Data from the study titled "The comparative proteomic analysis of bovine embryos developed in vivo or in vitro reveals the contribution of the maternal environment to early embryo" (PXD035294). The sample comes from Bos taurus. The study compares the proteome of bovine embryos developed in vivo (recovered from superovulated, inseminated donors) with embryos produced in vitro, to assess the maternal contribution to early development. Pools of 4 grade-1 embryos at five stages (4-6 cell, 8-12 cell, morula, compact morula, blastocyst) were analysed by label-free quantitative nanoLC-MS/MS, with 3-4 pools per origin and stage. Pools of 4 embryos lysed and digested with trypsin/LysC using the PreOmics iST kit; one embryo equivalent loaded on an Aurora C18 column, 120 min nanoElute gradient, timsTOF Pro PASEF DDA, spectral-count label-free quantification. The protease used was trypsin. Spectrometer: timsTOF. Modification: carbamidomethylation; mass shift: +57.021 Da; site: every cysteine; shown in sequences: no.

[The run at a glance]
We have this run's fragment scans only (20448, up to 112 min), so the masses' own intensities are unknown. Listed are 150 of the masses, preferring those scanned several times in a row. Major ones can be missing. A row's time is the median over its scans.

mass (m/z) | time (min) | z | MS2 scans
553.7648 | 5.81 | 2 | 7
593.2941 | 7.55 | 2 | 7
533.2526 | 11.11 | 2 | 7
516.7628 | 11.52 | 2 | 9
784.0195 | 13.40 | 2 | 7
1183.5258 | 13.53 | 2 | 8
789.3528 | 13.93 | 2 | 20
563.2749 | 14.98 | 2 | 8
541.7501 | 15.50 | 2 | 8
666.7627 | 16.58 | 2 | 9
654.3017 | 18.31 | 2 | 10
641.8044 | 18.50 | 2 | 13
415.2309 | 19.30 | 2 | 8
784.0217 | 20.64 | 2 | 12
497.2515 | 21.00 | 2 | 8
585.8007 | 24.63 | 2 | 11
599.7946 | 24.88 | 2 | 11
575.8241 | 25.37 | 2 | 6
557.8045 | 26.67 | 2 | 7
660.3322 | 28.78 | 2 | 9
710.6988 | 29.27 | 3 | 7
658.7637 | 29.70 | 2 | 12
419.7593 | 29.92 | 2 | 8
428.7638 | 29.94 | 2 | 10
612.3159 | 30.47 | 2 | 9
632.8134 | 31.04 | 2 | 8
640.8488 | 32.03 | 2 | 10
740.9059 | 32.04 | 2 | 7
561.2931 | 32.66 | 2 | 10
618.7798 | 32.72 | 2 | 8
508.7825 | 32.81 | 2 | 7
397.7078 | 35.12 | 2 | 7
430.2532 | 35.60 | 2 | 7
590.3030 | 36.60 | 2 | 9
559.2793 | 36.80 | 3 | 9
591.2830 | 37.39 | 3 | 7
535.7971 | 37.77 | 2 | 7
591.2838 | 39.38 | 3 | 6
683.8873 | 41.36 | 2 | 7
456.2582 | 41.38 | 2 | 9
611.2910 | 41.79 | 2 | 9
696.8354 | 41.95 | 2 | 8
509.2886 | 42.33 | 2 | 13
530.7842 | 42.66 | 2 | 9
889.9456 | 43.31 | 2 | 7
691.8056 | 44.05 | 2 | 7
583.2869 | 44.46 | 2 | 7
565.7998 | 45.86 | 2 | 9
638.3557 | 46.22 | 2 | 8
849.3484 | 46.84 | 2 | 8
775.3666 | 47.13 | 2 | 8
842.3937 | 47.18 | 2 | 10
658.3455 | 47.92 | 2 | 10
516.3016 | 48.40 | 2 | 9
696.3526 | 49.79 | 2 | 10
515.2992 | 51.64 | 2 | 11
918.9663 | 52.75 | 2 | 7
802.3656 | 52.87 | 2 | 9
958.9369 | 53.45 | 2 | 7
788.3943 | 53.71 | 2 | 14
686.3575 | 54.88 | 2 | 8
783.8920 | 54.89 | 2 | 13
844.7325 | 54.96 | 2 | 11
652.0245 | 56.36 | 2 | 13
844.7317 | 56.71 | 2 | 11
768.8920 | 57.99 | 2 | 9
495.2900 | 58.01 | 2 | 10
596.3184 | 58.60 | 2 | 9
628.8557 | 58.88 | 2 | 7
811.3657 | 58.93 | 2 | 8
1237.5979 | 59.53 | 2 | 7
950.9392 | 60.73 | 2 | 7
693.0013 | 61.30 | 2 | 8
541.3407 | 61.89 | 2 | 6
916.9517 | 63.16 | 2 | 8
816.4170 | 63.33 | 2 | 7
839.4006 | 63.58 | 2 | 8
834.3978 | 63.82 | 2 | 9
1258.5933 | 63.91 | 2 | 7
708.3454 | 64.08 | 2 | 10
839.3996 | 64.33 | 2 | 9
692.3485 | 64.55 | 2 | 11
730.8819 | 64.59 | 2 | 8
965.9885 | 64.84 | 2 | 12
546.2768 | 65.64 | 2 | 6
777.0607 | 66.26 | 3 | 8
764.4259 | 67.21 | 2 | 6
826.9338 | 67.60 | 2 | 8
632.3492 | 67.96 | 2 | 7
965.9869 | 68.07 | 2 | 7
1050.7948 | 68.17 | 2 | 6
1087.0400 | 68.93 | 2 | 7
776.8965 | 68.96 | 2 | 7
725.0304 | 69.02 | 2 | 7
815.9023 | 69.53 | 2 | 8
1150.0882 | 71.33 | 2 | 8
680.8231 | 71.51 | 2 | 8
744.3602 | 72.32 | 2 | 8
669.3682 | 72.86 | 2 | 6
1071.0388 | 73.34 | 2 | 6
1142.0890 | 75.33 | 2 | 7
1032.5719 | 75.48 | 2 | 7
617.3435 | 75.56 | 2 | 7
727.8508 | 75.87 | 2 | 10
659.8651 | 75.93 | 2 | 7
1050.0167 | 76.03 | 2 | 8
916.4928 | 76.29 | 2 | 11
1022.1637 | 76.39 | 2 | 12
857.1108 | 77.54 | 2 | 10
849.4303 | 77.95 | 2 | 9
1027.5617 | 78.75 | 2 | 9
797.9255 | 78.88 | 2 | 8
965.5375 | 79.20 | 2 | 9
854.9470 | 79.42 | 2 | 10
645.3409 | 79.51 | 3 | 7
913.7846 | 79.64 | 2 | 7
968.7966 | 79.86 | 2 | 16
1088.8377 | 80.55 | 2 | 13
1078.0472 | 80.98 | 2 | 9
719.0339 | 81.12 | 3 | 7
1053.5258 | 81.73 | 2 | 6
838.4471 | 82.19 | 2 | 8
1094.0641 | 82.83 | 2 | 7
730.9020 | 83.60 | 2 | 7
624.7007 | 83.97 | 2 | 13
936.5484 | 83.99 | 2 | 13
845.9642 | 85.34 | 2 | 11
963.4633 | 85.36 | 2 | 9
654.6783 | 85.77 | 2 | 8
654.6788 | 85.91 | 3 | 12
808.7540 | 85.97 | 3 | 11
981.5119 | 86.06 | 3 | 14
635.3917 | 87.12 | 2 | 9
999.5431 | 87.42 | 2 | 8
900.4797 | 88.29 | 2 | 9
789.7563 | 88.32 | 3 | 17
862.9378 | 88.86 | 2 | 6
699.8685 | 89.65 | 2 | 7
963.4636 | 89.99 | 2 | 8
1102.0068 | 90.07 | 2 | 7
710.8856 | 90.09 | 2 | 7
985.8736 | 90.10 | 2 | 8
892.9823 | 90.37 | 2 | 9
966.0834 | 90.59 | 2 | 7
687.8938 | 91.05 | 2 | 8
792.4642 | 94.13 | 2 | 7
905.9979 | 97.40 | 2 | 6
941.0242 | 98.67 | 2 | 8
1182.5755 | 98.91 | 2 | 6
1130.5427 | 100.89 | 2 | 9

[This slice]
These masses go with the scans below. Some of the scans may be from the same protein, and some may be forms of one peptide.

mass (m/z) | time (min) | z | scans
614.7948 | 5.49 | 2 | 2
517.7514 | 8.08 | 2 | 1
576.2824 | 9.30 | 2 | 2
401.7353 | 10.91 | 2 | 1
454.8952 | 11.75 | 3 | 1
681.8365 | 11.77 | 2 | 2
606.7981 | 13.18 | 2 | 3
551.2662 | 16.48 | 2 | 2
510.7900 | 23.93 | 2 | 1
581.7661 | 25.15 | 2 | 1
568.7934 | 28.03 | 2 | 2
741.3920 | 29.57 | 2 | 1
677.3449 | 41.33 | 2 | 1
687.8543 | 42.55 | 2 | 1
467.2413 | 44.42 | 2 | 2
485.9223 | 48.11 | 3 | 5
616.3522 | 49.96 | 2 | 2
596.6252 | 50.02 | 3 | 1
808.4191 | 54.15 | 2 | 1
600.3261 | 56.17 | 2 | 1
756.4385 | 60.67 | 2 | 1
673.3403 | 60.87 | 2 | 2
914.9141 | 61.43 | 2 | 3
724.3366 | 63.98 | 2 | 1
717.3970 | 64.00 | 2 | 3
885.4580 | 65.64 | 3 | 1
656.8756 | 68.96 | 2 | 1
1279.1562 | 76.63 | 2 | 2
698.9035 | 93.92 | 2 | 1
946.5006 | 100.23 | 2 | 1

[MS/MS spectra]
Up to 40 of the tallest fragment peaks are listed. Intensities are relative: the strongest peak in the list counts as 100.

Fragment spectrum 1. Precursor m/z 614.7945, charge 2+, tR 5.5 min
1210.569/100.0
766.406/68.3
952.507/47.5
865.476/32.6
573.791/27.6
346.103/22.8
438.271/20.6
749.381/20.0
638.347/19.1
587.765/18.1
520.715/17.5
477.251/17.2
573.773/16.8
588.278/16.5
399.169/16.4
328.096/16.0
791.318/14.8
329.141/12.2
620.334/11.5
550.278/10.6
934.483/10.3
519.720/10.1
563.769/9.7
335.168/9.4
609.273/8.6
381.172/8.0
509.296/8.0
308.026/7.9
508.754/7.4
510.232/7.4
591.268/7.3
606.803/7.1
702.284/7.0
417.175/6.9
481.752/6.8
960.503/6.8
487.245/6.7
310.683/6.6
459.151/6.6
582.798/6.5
Suggested sequence: EM(+15.99)SVQEAYKK [99%]
Peak assignments: 346.103: b(3)-H2O | 438.271: y(3) | 550.278: y(9)++ | 582.798: p-CH4SO++ | 620.334: y(5)-H2O | 638.347: y(5) | 702.284: b(6)-H2O | 749.381: y(6)-NH3 | 766.406: y(6) | 791.318: b(7) | 865.476: y(7) | 934.483: y(8)-H2O | 952.507: y(8)

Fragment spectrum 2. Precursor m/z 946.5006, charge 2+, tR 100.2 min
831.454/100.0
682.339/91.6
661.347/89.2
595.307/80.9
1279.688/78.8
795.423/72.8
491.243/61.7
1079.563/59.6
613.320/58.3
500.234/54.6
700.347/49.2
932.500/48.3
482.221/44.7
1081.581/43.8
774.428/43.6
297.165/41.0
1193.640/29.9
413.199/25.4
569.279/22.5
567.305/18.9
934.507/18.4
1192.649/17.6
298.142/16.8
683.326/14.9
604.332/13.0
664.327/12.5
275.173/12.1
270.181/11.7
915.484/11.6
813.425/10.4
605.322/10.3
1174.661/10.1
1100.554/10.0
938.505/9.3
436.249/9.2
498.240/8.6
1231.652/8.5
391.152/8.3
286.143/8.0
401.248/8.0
Suggested sequence: (+42.01)-AALDSLSLFTGLGLSEQK [99%]
Peak assignments: 270.181: a(3) | 275.173: y(2) | 413.199: b(4) | 482.221: b(5)-H2O | 491.243: y(4) | 500.234: b(5) | 595.307: b(6)-H2O | 604.332: y(5) | 613.320: b(6) | 661.347: y(6) | 682.339: b(7)-H2O | 700.347: b(7) | 774.428: y(7) | 795.423: b(8)-H2O | 813.425: b(8) | 831.454: y(8) | 915.484: y(9)-NH3 | 932.500: y(9) | 1079.563: y(10) | 1100.554: b(11)-H2O | 1174.661: y(11)-H2O | 1192.649: y(11) | 1231.652: b(12) | 1279.688: y(12)

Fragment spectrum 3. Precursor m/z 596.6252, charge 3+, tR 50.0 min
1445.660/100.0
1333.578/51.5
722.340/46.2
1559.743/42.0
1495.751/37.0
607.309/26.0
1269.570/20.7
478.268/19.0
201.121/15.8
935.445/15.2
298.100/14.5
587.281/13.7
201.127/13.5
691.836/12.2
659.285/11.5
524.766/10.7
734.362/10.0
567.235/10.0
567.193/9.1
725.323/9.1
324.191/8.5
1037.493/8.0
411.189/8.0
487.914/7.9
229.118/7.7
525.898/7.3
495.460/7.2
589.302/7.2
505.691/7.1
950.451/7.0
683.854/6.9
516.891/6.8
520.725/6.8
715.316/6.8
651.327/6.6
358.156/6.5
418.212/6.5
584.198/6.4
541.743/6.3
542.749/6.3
Suggested sequence: EVILCHSNLDELAM(+15.99)K [99%]
Peak assignments: 201.121: a(2) | 229.118: b(2) | 324.191: b(3)-H2O | 418.212: y(7)++ | 478.268: y(4) | 524.766: b(9)-H2O++ | 587.281: y(10)++ | 589.302: y(5)-H2O | 607.309: y(5) | 715.316: y(12)-NH3++ | 722.340: y(6) | 734.362: b(6)-H2O | 935.445: b(8)-H2O | 1333.578: y(11) | 1495.751: y(13)-CH4SO | 1559.743: y(13)

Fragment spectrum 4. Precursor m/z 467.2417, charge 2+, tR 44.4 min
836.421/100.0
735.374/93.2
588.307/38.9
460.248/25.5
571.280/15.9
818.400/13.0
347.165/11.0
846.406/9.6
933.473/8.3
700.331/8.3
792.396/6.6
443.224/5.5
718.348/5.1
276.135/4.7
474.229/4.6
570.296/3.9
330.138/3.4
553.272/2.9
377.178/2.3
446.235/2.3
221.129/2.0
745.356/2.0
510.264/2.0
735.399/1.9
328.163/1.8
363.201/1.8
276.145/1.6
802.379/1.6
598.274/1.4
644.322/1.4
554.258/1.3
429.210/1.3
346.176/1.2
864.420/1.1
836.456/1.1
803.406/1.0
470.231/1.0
Suggested sequence: AKYPDSPR [85%] / something else [15%]
Peak assignments: 346.176: b(3)-NH3 | 363.201: b(3) | 443.224: b(4)-NH3 | 460.248: b(4) | 474.229: y(4) | 553.272: y(5)-H2O | 554.258: y(5)-NH3 | 571.280: y(5) | 933.473: p

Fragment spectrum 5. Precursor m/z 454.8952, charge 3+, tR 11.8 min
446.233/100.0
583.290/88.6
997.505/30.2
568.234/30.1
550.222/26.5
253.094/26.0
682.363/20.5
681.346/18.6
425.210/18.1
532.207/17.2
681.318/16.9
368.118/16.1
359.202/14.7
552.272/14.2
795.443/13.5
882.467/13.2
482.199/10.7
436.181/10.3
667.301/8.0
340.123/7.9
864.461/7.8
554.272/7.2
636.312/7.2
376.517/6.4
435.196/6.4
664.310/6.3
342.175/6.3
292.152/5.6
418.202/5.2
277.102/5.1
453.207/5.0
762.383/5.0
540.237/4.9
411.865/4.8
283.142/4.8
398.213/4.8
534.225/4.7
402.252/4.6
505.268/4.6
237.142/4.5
Suggested sequence: LDHDSLVHSSPR [99%]
Peak assignments: 253.094: internal DH | 283.142: y(5)-H2O++ | 292.152: y(5)++ | 340.123: internal HDS | 342.175: y(3)-NH3 | 359.202: y(3) | 368.118: internal DHD | 446.233: y(4) | 453.207: internal HDSL | 540.237: a(5) | 550.222: b(5)-H2O | 568.234: b(5) | 583.290: y(5) | 681.318: b(6) | 682.363: y(6) | 762.383: b(7)-H2O | 795.443: y(7) | 864.461: y(8)-H2O | 882.467: y(8) | 997.505: y(9)

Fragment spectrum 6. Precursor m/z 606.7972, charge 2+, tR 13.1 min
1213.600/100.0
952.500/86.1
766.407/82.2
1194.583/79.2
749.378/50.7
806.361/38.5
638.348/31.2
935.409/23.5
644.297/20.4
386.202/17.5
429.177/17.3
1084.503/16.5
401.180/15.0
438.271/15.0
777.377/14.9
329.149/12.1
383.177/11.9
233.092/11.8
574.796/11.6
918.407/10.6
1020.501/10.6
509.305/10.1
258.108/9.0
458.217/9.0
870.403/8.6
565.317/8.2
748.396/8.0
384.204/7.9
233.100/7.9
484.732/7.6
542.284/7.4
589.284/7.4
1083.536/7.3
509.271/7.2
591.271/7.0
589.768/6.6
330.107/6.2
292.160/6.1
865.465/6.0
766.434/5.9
Compared with scan 1, the neutral mass is about 15.99 Da lighter. The peaks in common include scan 1's y(3), y(5), y(6), y(7) and y(8). Shifted by that mass, divided by the ion's charge: that scan's y(9)++ to 542.284.
Suggested sequence: EMSVQEAYKK [99%]
Peak assignments: 233.092: a(2) | 258.108: internal QE | 330.107: b(3)-H2O | 429.177: b(4)-H2O | 438.271: y(3) | 509.305: y(4) | 542.284: y(9)++ | 638.348: y(5) | 748.396: y(6)-H2O | 749.378: y(6)-NH3 | 766.407: y(6) | 865.465: y(7) | 952.500: y(8) | 1083.536: y(9)

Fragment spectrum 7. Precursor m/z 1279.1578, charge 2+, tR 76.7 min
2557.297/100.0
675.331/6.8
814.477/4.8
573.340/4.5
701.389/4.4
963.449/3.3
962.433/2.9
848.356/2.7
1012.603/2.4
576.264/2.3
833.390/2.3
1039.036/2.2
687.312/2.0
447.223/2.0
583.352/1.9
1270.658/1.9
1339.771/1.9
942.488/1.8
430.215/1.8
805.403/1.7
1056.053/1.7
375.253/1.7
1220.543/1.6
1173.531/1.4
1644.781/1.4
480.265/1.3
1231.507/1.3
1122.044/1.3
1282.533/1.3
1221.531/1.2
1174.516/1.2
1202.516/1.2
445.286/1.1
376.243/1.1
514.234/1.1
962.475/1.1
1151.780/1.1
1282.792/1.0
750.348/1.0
Suggested sequence: LFGEEVGTEEQPQTVVLQGAAGIGK [90%]
Peak assignments: 445.286: y(5) | 447.223: b(4) | 573.340: y(7) | 576.264: b(5) | 675.331: b(6) | 701.389: y(8) | 805.403: a(8) | 814.477: y(9) | 833.390: b(8) | 962.433: b(9) | 1012.603: y(11) | 1056.053: y(21)++ | 1202.516: b(11)-NH3 | 1270.658: p-NH3++ | 1644.781: b(15) | 2557.297: p

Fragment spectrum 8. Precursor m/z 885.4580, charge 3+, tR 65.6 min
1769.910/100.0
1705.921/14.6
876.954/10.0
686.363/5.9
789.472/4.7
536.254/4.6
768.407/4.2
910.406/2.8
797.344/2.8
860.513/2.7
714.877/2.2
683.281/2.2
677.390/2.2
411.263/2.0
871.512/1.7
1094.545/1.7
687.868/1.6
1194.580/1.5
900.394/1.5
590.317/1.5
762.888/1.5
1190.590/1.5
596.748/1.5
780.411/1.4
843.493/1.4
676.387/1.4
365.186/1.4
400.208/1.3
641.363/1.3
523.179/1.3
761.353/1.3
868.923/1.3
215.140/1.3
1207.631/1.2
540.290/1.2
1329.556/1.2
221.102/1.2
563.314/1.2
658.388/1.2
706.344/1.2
Suggested sequence: no confident match
Seems to contain ions of: NGGLGHM(+15.99)NIALLSDLTK, charge 2, m/z 885.46; its peaks: 536.254: b(6) | 676.387: y(6) | 789.472: y(7) | 860.513: y(8) | 1094.545: b(11) | 1207.631: b(12)

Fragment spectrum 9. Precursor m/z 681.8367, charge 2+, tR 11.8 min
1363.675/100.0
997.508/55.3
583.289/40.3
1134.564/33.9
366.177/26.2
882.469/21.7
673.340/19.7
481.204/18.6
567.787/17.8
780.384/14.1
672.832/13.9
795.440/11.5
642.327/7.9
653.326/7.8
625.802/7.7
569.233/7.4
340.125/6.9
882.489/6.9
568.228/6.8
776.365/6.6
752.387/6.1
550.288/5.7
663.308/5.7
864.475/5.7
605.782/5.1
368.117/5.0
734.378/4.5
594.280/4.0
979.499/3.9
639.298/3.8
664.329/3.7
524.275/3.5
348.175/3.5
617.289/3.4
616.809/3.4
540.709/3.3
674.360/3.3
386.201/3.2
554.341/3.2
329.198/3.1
The same neutral mass as scan 5, at another charge and at about the same time. Shared peaks include scan 5's b(5), y(5), y(7) and y(9).
Suggested sequence: LDHDSLVHSSPR [90%]
Peak assignments: 340.125: internal HDS | 366.177: b(3) | 368.117: internal DHD | 481.204: b(4) | 567.787: y(10)++ | 568.228: b(5) | 583.289: y(5) | 663.308: b(6)-H2O | 672.832: p-H2O++ | 673.340: p-NH3++ | 780.384: b(7) | 795.440: y(7) | 864.475: y(8)-H2O | 882.489: y(8) | 979.499: y(9)-H2O | 997.508: y(9) | 1134.564: y(10)

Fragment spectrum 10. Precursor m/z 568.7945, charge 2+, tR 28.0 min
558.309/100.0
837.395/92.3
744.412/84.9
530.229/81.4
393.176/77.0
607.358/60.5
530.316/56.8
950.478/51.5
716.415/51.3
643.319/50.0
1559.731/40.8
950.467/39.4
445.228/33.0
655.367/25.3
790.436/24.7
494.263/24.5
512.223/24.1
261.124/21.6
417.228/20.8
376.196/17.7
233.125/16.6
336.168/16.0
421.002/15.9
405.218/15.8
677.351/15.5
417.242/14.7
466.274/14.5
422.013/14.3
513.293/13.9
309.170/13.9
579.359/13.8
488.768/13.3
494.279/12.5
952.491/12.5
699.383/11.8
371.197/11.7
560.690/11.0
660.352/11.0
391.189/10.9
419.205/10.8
Suggested sequence: SVIGHLHPYGG [99%]
Peak assignments: 261.124: internal PY | 393.176: y(4) | 419.205: y(8)++ | 445.228: internal GHLH | 466.274: a(5) | 494.279: b(5) | 530.229: y(5) | 579.359: a(6) | 607.358: b(6) | 643.319: y(6) | 716.415: a(7) | 744.412: b(7) | 837.395: y(8) | 950.478: y(9)

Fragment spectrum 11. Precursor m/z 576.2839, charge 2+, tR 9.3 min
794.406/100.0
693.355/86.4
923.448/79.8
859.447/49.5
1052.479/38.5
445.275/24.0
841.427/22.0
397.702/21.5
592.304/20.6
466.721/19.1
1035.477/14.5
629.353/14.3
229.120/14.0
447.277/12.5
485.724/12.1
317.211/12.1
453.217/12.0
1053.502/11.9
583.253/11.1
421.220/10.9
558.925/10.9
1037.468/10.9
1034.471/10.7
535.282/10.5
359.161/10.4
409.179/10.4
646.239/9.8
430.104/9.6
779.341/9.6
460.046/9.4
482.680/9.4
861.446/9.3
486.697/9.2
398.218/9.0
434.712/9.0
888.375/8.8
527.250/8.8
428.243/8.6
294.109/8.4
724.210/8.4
Suggested sequence: VEETTM(+15.99)QGLK [99%]
Peak assignments: 229.120: b(2) | 317.211: y(3) | 397.702: y(7)++ | 428.243: y(4)-NH3 | 445.275: y(4) | 453.217: y(8)-H2O++ | 592.304: y(5) | 629.353: y(6)-CH4SO | 693.355: y(6) | 794.406: y(7) | 859.447: y(8)-CH4SO | 923.448: y(8) | 1034.471: y(9)-H2O | 1035.477: y(9)-NH3 | 1052.479: y(9)

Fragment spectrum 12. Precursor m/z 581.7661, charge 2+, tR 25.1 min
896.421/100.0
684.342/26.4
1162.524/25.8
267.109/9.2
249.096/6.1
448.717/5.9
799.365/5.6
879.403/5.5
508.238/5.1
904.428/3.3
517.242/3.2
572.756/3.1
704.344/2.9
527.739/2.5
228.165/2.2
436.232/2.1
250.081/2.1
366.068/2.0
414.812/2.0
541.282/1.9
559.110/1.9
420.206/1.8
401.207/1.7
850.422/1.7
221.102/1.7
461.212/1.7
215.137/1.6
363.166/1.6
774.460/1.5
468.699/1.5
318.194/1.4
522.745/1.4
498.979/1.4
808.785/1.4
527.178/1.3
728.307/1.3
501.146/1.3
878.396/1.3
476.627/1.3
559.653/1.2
Suggested sequence: EHPDTFNFR [99%]
Peak assignments: 249.096: b(2)-H2O | 267.109: b(2) | 363.166: internal TFN | 436.232: y(3) | 448.717: y(7)++ | 508.238: y(8)-H2O++ | 517.242: y(8)++ | 572.756: p-H2O++ | 684.342: y(5) | 799.365: y(6) | 878.396: y(7)-H2O | 879.403: y(7)-NH3 | 896.421: y(7) | 1162.524: p

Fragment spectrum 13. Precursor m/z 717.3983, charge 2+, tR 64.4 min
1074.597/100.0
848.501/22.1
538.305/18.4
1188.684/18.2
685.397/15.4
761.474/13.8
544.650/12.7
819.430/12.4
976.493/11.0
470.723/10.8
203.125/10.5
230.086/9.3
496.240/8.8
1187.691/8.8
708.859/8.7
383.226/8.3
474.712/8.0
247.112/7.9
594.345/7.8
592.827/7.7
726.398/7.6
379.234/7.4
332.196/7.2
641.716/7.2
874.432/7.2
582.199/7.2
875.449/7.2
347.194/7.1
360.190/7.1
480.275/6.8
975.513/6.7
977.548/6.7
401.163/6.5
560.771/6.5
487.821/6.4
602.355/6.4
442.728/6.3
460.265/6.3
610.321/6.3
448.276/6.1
Suggested sequence: VM(+15.99)LPESSLLVTTK [99%]
Peak assignments: 247.112: b(2) | 332.196: a(3) | 360.190: b(3) | 401.163: internal PESS | 448.276: y(4) | 480.275: y(9)-H2O++ | 594.345: y(11)++ | 685.397: p-CH4SO++ | 761.474: y(7) | 848.501: y(8) | 977.548: y(9) | 1074.597: y(10) | 1187.691: y(11)

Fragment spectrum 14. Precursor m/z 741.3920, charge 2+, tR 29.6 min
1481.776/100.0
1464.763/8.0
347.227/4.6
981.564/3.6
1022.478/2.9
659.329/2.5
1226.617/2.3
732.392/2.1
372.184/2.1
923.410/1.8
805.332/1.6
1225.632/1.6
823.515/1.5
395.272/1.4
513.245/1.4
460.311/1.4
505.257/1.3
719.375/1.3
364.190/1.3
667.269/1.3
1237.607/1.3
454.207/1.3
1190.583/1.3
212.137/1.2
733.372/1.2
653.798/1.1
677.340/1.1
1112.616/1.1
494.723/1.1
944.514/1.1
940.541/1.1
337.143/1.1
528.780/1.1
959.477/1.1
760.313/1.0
Suggested sequence: KQDEGTYTVITVK [99%]
Peak assignments: 347.227: y(3) | 372.184: b(3) | 460.311: y(4) | 659.329: b(12)-H2O++ | 677.340: y(12)++ | 732.392: p-H2O++ | 805.332: b(7)-NH3 | 923.410: b(8) | 981.564: y(9) | 1022.478: b(9) | 1225.632: y(11) | 1481.776: p

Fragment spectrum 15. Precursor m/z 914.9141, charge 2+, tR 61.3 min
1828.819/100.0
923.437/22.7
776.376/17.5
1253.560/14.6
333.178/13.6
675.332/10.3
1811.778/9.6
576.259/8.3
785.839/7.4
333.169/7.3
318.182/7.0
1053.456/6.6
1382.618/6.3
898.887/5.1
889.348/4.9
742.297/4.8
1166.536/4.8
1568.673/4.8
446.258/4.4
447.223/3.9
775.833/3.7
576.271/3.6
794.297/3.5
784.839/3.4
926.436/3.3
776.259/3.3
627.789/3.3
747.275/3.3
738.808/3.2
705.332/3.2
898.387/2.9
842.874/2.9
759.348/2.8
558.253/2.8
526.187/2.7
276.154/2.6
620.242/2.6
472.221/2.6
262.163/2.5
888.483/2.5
Suggested sequence: IFGEESNEFTNDLGEK [99%]
Peak assignments: 276.154: y(2) | 318.182: b(3) | 333.178: y(3) | 446.258: y(4) | 447.223: b(4) | 558.253: b(5)-H2O | 576.271: b(5) | 675.332: y(6) | 759.348: y(7)-NH3 | 775.833: y(14)-H2O++ | 776.376: y(7) | 784.839: y(14)++ | 889.348: b(8)-NH3 | 923.437: y(8) | 1053.456: b(9) | 1166.536: y(10) | 1253.560: y(11) | 1382.618: y(12) | 1568.673: y(14) | 1828.819: p

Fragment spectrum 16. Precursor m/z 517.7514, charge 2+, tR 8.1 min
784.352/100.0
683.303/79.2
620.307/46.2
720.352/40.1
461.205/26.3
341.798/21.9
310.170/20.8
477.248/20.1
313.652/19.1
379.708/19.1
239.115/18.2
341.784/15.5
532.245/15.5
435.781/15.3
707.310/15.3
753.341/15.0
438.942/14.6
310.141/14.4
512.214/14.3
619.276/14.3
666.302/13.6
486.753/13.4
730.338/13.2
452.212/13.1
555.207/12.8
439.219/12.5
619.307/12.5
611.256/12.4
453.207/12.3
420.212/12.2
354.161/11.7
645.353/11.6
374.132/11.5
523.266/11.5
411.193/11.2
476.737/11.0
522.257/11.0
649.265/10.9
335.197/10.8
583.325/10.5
Suggested sequence: IHTPM(+15.99)EYK [99%]
Peak assignments: 354.161: b(6)-H2O++ | 439.219: y(3) | 452.212: y(7)-H2O++ | 461.205: y(7)++ | 522.257: y(4)-CH4SO | 619.307: y(5)-CH4SO | 683.303: y(5) | 707.310: b(6)-H2O | 720.352: y(6)-CH4SO | 784.352: y(6)

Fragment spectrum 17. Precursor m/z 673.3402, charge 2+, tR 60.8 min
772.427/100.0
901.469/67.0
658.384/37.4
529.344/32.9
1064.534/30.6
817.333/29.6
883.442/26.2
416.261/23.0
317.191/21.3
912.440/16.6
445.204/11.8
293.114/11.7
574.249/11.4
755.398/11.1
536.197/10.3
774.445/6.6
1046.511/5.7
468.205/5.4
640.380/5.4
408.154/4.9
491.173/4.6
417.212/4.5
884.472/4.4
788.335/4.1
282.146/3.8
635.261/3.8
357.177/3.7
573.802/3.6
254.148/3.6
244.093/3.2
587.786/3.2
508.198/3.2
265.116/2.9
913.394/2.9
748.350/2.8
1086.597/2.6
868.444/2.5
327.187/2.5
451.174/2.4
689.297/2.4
Suggested sequence: (-17.03)-QAVYENELVAAR [99%]
Peak assignments: 244.093: internal EN | 254.148: a(3) | 265.116: b(3)-NH3 | 282.146: b(3) | 293.114: internal YE | 317.191: y(3) | 357.177: internal NEL | 416.261: y(4) | 417.212: a(4) | 445.204: b(4) | 529.344: y(5) | 536.197: internal YENE | 574.249: b(5) | 640.380: y(6)-H2O | 658.384: y(6) | 755.398: y(7)-NH3 | 772.427: y(7) | 817.333: b(7) | 901.469: y(8) | 913.394: b(8)-NH3 | 1046.511: y(9)-H2O | 1064.534: y(9)

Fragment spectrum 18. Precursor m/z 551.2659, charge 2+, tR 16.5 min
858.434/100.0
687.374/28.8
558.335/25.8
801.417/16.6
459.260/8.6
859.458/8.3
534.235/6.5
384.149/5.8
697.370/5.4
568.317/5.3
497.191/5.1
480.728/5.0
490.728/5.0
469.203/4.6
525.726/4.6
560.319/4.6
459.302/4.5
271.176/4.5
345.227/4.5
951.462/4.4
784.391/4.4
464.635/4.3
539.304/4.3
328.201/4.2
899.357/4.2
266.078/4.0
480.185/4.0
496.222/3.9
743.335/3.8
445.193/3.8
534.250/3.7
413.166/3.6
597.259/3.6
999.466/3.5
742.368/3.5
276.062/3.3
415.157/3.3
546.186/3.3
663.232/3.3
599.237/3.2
Suggested sequence: DQGNEVNIGR [99%]
Peak assignments: 328.201: y(3)-NH3 | 345.227: y(3) | 415.157: b(4) | 459.260: y(4) | 558.335: y(5) | 687.374: y(6) | 784.391: y(7)-NH3 | 801.417: y(7) | 858.434: y(8)

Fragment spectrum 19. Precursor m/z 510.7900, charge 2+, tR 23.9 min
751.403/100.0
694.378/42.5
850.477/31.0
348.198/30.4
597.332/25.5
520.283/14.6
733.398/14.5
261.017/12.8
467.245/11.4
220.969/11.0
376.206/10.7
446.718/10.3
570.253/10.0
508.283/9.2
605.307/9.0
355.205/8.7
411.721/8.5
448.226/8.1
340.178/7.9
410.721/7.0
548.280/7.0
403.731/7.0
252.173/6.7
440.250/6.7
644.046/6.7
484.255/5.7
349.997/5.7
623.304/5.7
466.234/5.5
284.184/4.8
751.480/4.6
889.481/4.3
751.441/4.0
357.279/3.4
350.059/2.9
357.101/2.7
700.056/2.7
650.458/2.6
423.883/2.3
Suggested sequence: GLVGPLEAHK [99%]
Peak assignments: 252.173: b(3)-H2O | 355.205: y(3) | 376.206: y(7)++ | 466.234: y(4)-H2O | 484.255: y(4) | 548.280: internal PLEAH | 597.332: y(5) | 694.378: y(6) | 733.398: y(7)-H2O | 751.403: y(7) | 850.477: y(8)

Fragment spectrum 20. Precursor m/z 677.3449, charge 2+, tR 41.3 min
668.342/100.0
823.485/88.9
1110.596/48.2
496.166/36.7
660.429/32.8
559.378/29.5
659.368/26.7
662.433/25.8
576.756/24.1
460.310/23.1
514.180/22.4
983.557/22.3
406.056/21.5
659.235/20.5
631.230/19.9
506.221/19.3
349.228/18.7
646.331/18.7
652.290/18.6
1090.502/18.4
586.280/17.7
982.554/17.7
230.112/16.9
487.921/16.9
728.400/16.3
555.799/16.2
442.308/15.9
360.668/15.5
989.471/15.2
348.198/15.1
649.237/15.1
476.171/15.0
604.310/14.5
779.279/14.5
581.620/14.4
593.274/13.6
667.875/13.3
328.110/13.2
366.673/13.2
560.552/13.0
Suggested sequence: QDEGTYTVITVK [90%]
Peak assignments: 460.310: y(4) | 514.180: b(5)-NH3 | 555.799: y(10)++ | 559.378: y(5) | 604.310: y(11)-H2O++ | 660.429: y(6) | 668.342: p-H2O++ | 823.485: y(7) | 1090.502: b(10)-H2O | 1110.596: y(10)

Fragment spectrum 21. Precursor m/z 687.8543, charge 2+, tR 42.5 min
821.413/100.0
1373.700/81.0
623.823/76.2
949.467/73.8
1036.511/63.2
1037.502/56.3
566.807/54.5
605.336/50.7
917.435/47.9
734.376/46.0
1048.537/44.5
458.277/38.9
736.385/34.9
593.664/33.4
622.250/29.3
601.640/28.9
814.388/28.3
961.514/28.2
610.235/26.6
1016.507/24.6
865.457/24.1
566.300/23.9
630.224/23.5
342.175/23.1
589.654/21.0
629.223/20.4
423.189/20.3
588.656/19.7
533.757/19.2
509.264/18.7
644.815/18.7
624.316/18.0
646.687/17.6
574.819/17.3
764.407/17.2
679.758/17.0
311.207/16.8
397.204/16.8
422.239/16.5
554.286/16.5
Suggested sequence: AGPISQSEFVPSR [99%]
Peak assignments: 342.175: y(3)-NH3 | 458.277: y(4) | 554.286: b(6) | 566.300: y(10)-H2O++ | 605.336: y(5) | 623.823: y(11)++ | 734.376: y(6) | 821.413: y(7) | 917.435: b(9) | 949.467: y(8) | 1016.507: b(10) | 1036.511: y(9)

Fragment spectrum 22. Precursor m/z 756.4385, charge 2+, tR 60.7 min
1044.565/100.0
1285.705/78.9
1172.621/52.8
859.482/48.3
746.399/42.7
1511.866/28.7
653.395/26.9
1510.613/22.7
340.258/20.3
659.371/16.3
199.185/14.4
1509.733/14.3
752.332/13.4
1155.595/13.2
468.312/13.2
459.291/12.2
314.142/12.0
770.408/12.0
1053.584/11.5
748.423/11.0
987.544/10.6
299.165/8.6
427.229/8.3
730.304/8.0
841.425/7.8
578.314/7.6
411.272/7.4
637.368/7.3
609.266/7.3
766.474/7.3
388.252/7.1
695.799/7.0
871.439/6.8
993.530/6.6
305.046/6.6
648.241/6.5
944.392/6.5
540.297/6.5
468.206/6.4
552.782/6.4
Suggested sequence: LILQGQLSEAALQK [99%]
Peak assignments: 314.142: internal QGQ | 340.258: b(3) | 388.252: y(3) | 427.229: internal LQGQ | 459.291: y(4) | 468.312: b(4) | 653.395: b(6) | 659.371: y(6) | 746.399: y(7) | 766.474: b(7) | 859.482: y(8) | 987.544: y(9) | 1044.565: y(10) | 1053.584: b(10) | 1155.595: y(11)-NH3 | 1172.621: y(11) | 1285.705: y(12) | 1511.866: p

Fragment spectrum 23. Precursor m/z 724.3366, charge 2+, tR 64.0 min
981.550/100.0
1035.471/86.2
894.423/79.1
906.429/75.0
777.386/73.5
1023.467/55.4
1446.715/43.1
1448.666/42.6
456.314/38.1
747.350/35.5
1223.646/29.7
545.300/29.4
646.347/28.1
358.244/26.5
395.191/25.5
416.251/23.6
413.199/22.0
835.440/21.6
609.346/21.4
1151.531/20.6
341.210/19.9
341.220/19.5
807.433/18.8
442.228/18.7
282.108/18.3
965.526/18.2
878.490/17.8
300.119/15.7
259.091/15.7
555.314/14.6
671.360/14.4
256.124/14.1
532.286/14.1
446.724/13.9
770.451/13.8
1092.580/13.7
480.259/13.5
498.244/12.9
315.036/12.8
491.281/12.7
Suggested sequence: DPSLEEMTEAAVR [99%]
Peak assignments: 282.108: b(3)-H2O | 300.119: b(3) | 395.191: b(4)-H2O | 413.199: b(4) | 545.300: y(5) | 646.347: y(6) | 777.386: y(7) | 906.429: y(8) | 1035.471: y(9)

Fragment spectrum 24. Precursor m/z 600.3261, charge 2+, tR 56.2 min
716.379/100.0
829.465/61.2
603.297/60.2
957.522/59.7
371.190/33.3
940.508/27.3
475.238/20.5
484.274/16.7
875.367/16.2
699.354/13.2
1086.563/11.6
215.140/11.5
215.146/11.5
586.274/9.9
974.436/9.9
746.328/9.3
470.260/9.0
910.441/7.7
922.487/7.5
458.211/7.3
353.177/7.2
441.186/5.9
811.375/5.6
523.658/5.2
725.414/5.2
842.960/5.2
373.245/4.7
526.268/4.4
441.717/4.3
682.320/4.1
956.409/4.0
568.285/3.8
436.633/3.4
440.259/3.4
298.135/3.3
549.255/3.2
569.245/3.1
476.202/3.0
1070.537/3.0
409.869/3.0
Suggested sequence: LEQILQWNR [99%]
Peak assignments: 215.140: a(2) | 353.177: b(3)-H2O | 371.190: b(3) | 458.211: y(3)-NH3 | 475.238: y(3) | 484.274: b(4) | 586.274: y(4)-NH3 | 603.297: y(4) | 699.354: y(5)-NH3 | 716.379: y(5) | 725.414: b(6) | 829.465: y(6) | 957.522: y(7) | 1086.563: y(8)

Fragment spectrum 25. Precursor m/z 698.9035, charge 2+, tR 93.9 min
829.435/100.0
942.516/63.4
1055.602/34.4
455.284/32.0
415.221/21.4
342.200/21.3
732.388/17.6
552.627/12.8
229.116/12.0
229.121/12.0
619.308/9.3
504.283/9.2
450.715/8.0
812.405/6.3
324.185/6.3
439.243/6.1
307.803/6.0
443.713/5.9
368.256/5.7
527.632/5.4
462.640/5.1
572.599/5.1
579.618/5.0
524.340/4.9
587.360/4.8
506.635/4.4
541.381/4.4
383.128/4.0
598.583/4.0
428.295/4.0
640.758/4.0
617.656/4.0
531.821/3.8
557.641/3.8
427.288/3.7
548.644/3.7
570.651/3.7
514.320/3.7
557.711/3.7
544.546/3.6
Suggested sequence: DILILPLDLTDR [99%]
Peak assignments: 229.116: b(2) | 324.185: b(3)-H2O | 342.200: b(3) | 415.221: y(7)++ | 427.288: a(4) | 455.284: b(4) | 619.308: y(5) | 732.388: y(6) | 812.405: y(7)-NH3 | 829.435: y(7) | 942.516: y(8) | 1055.602: y(9)

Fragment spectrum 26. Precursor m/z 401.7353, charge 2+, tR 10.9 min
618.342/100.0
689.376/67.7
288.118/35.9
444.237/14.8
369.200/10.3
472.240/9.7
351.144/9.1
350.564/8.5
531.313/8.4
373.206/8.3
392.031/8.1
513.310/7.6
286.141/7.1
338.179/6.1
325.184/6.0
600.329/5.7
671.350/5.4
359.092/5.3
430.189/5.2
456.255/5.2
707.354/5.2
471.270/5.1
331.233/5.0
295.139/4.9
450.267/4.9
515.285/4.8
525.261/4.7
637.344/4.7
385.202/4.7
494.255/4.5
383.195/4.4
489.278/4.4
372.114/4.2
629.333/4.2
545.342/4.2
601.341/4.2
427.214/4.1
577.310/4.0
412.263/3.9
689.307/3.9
Suggested sequence: LASEALAK [95%]
Peak assignments: 288.118: internal ASE | 331.233: y(3) | 383.195: b(4)-H2O | 472.240: b(5) | 513.310: y(5)-H2O | 531.313: y(5) | 600.329: y(6)-H2O | 618.342: y(6) | 689.376: y(7)

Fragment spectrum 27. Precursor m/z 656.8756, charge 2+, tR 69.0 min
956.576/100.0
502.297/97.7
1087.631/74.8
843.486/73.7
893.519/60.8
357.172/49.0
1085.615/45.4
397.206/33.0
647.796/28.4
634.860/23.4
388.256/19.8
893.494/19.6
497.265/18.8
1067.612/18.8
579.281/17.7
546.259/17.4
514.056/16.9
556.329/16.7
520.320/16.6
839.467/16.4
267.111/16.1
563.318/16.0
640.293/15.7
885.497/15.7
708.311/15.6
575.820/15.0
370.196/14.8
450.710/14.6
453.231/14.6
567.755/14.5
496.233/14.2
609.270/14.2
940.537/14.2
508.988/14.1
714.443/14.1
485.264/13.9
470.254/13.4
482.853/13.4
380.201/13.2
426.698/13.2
Suggested sequence: NLELEVINLQK [99%]
Peak assignments: 357.172: b(3) | 388.256: y(3) | 453.231: b(4)-NH3 | 470.254: b(4) | 485.264: y(4)-NH3 | 502.297: y(4) | 714.443: y(6) | 843.486: y(7) | 956.576: y(8) | 1067.612: y(9)-H2O | 1085.615: y(9)

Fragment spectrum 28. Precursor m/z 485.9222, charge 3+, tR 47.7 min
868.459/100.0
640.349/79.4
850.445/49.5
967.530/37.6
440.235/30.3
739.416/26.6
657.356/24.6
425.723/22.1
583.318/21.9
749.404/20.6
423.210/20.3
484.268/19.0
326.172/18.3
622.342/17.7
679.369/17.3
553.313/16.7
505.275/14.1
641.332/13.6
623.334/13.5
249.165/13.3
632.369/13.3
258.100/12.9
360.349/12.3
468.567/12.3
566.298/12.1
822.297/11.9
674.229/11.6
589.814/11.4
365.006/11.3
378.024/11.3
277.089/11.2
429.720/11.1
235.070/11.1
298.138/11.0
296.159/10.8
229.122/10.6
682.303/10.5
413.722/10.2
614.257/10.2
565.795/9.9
Suggested sequence: DPIYVEVSIHQR [99%]
Peak assignments: 326.172: b(3) | 423.210: y(3)-NH3 | 425.723: y(7)-H2O++ | 440.235: y(3) | 484.268: y(8)++ | 553.313: y(4) | 565.795: y(9)++ | 566.298: y(9)++ M+1 | 622.342: y(10)++ | 623.334: y(5)-NH3 | 640.349: y(5) | 641.332: b(11)++ | 739.416: y(6) | 850.445: y(7)-H2O | 868.459: y(7) | 967.530: y(8)

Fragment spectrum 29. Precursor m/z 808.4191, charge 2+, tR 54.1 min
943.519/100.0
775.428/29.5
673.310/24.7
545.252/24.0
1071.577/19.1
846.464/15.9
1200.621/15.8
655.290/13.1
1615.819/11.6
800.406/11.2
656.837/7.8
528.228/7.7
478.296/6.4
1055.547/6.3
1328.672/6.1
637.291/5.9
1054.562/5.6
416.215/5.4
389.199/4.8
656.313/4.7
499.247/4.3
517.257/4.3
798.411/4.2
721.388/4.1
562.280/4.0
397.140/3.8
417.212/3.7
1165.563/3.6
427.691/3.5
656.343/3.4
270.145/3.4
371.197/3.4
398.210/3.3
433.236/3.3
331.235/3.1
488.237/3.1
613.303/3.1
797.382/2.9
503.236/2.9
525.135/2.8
Suggested sequence: SSLQEQPAPAEFALK [99%]
Peak assignments: 270.145: b(3)-H2O | 331.235: y(3) | 416.215: b(4) | 478.296: y(4) | 499.247: internal LQEQ | 517.257: a(5) | 528.228: b(5)-NH3 | 545.252: b(5) | 655.290: b(6)-H2O | 673.310: b(6) | 721.388: y(13)++ | 775.428: y(7) | 846.464: y(8) | 943.519: y(9) | 1054.562: y(10)-NH3 | 1071.577: y(10) | 1200.621: y(11) | 1328.672: y(12) | 1615.819: p

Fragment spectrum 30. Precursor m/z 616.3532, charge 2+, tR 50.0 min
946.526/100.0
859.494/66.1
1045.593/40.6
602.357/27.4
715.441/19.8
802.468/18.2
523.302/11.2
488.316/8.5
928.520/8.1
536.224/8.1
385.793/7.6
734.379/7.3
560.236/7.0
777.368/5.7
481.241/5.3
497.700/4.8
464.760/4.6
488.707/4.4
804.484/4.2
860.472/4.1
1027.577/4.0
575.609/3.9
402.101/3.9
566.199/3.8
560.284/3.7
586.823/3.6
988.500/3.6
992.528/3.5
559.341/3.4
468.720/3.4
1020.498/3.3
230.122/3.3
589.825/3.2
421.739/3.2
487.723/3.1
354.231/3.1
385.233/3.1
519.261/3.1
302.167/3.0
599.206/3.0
Suggested sequence: SVVSGSINTVLR [99%]
Peak assignments: 421.739: y(8)-NH3++ | 464.760: y(9)-H2O++ | 488.316: y(4) | 523.302: y(10)++ | 602.357: y(5) | 715.441: y(6) | 802.468: y(7) | 859.494: y(8) | 928.520: y(9)-H2O | 946.526: y(9) | 1027.577: y(10)-H2O | 1045.593: y(10)

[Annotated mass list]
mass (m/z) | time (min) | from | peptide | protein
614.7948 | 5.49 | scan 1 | EM(+15.99)SVQEAYKK | DSP
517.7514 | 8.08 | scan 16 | IHTPM(+15.99)EYK | IDH3B
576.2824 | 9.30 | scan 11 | VEETTM(+15.99)QGLK | ACADVL
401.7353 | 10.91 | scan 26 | LASEALAK | INPP1
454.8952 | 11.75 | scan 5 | LDHDSLVHSSPR | PTGFRN
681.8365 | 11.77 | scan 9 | LDHDSLVHSSPR | PTGFRN
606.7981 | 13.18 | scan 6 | EMSVQEAYKK | DSP
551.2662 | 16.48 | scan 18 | DQGNEVNIGR | B4GALT4
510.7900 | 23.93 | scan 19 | GLVGPLEAHK | HSD17B1
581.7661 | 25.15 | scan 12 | EHPDTFNFR | PTGFRN
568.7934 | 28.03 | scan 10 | SVIGHLHPYGG | IDH3B
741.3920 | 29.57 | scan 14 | KQDEGTYTVITVK | Ig-like domain-containing protein (A0A3Q1N5Z4)
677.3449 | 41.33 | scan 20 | QDEGTYTVITVK | Ig-like domain-containing protein (A0A3Q1N5Z4)
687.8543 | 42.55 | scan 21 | AGPISQSEFVPSR | ANLN
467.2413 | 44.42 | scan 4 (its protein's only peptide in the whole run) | AKYPDSPR | B4GAT1 (rests on one peptide)
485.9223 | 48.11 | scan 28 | DPIYVEVSIHQR | ZP4
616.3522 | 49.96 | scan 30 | SVVSGSINTVLR | PLIN2
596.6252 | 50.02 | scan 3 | EVILCHSNLDELAM(+15.99)K | NLRP14
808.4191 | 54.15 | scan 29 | SSLQEQPAPAEFALK | COQ3
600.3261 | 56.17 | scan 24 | LEQILQWNR | ESYT1
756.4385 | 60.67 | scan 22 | LILQGQLSEAALQK | GDAP2
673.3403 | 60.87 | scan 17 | (-17.03)-QAVYENELVAAR | ZP4
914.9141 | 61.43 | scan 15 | IFGEESNEFTNDLGEK | INPP1
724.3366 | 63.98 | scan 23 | DPSLEEMTEAAVR | alkaline phosphatase (E1BJE3)
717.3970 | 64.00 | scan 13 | VM(+15.99)LPESSLLVTTK | NLRP14
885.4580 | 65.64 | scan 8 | not assigned | -
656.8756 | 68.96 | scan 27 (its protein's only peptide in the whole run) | NLELEVINLQK | KIF4A (rests on one peptide)
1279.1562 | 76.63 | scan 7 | LFGEEVGTEEQPQTVVLQGAAGIGK | NLRP14
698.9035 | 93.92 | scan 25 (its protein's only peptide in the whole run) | DILILPLDLTDR | DHRS7 (rests on one peptide)
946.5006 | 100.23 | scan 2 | (+42.01)-AALDSLSLFTGLGLSEQK | QARS1

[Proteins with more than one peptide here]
- Scans 3, 7 and 13: 3 peptides of NLR family pyrin domain containing 14 (NLRP14, A0A3Q1LRH3). These scans cover residues 166-190, 297-309 and 680-694 of its 1096 residues.
- Scans 5, 9 and 12: 2 peptides of Prostaglandin F2 receptor negative regulator (PTGFRN, F1MT41). These scans cover residues 334-345 and 493-501 of its 879 residues.
- Scans 10 and 16: 2 peptides of Isocitrate dehydrogenase [NAD] subunit beta, mitochondrial (IDH3B, O77784). These scans cover residues 115-122 and 375-385 of its 385 residues.
- Scans 14 and 20: 2 peptides of Ig-like domain-containing protein (LOC522128, A0A3Q1N5Z4). These scans cover residues 114-126 of its 271 residues.
- Scans 15 and 26: 2 peptides of Inositol polyphosphate 1-phosphatase (INPP1, P21327). These scans cover residues 76-91 and 116-123 of its 400 residues.
- Scans 17 and 28: 2 peptides of Zona pellucida sperm-binding protein 4 (ZP4, Q9BH11). These scans cover residues 252-263 and 344-355 of its 534 residues.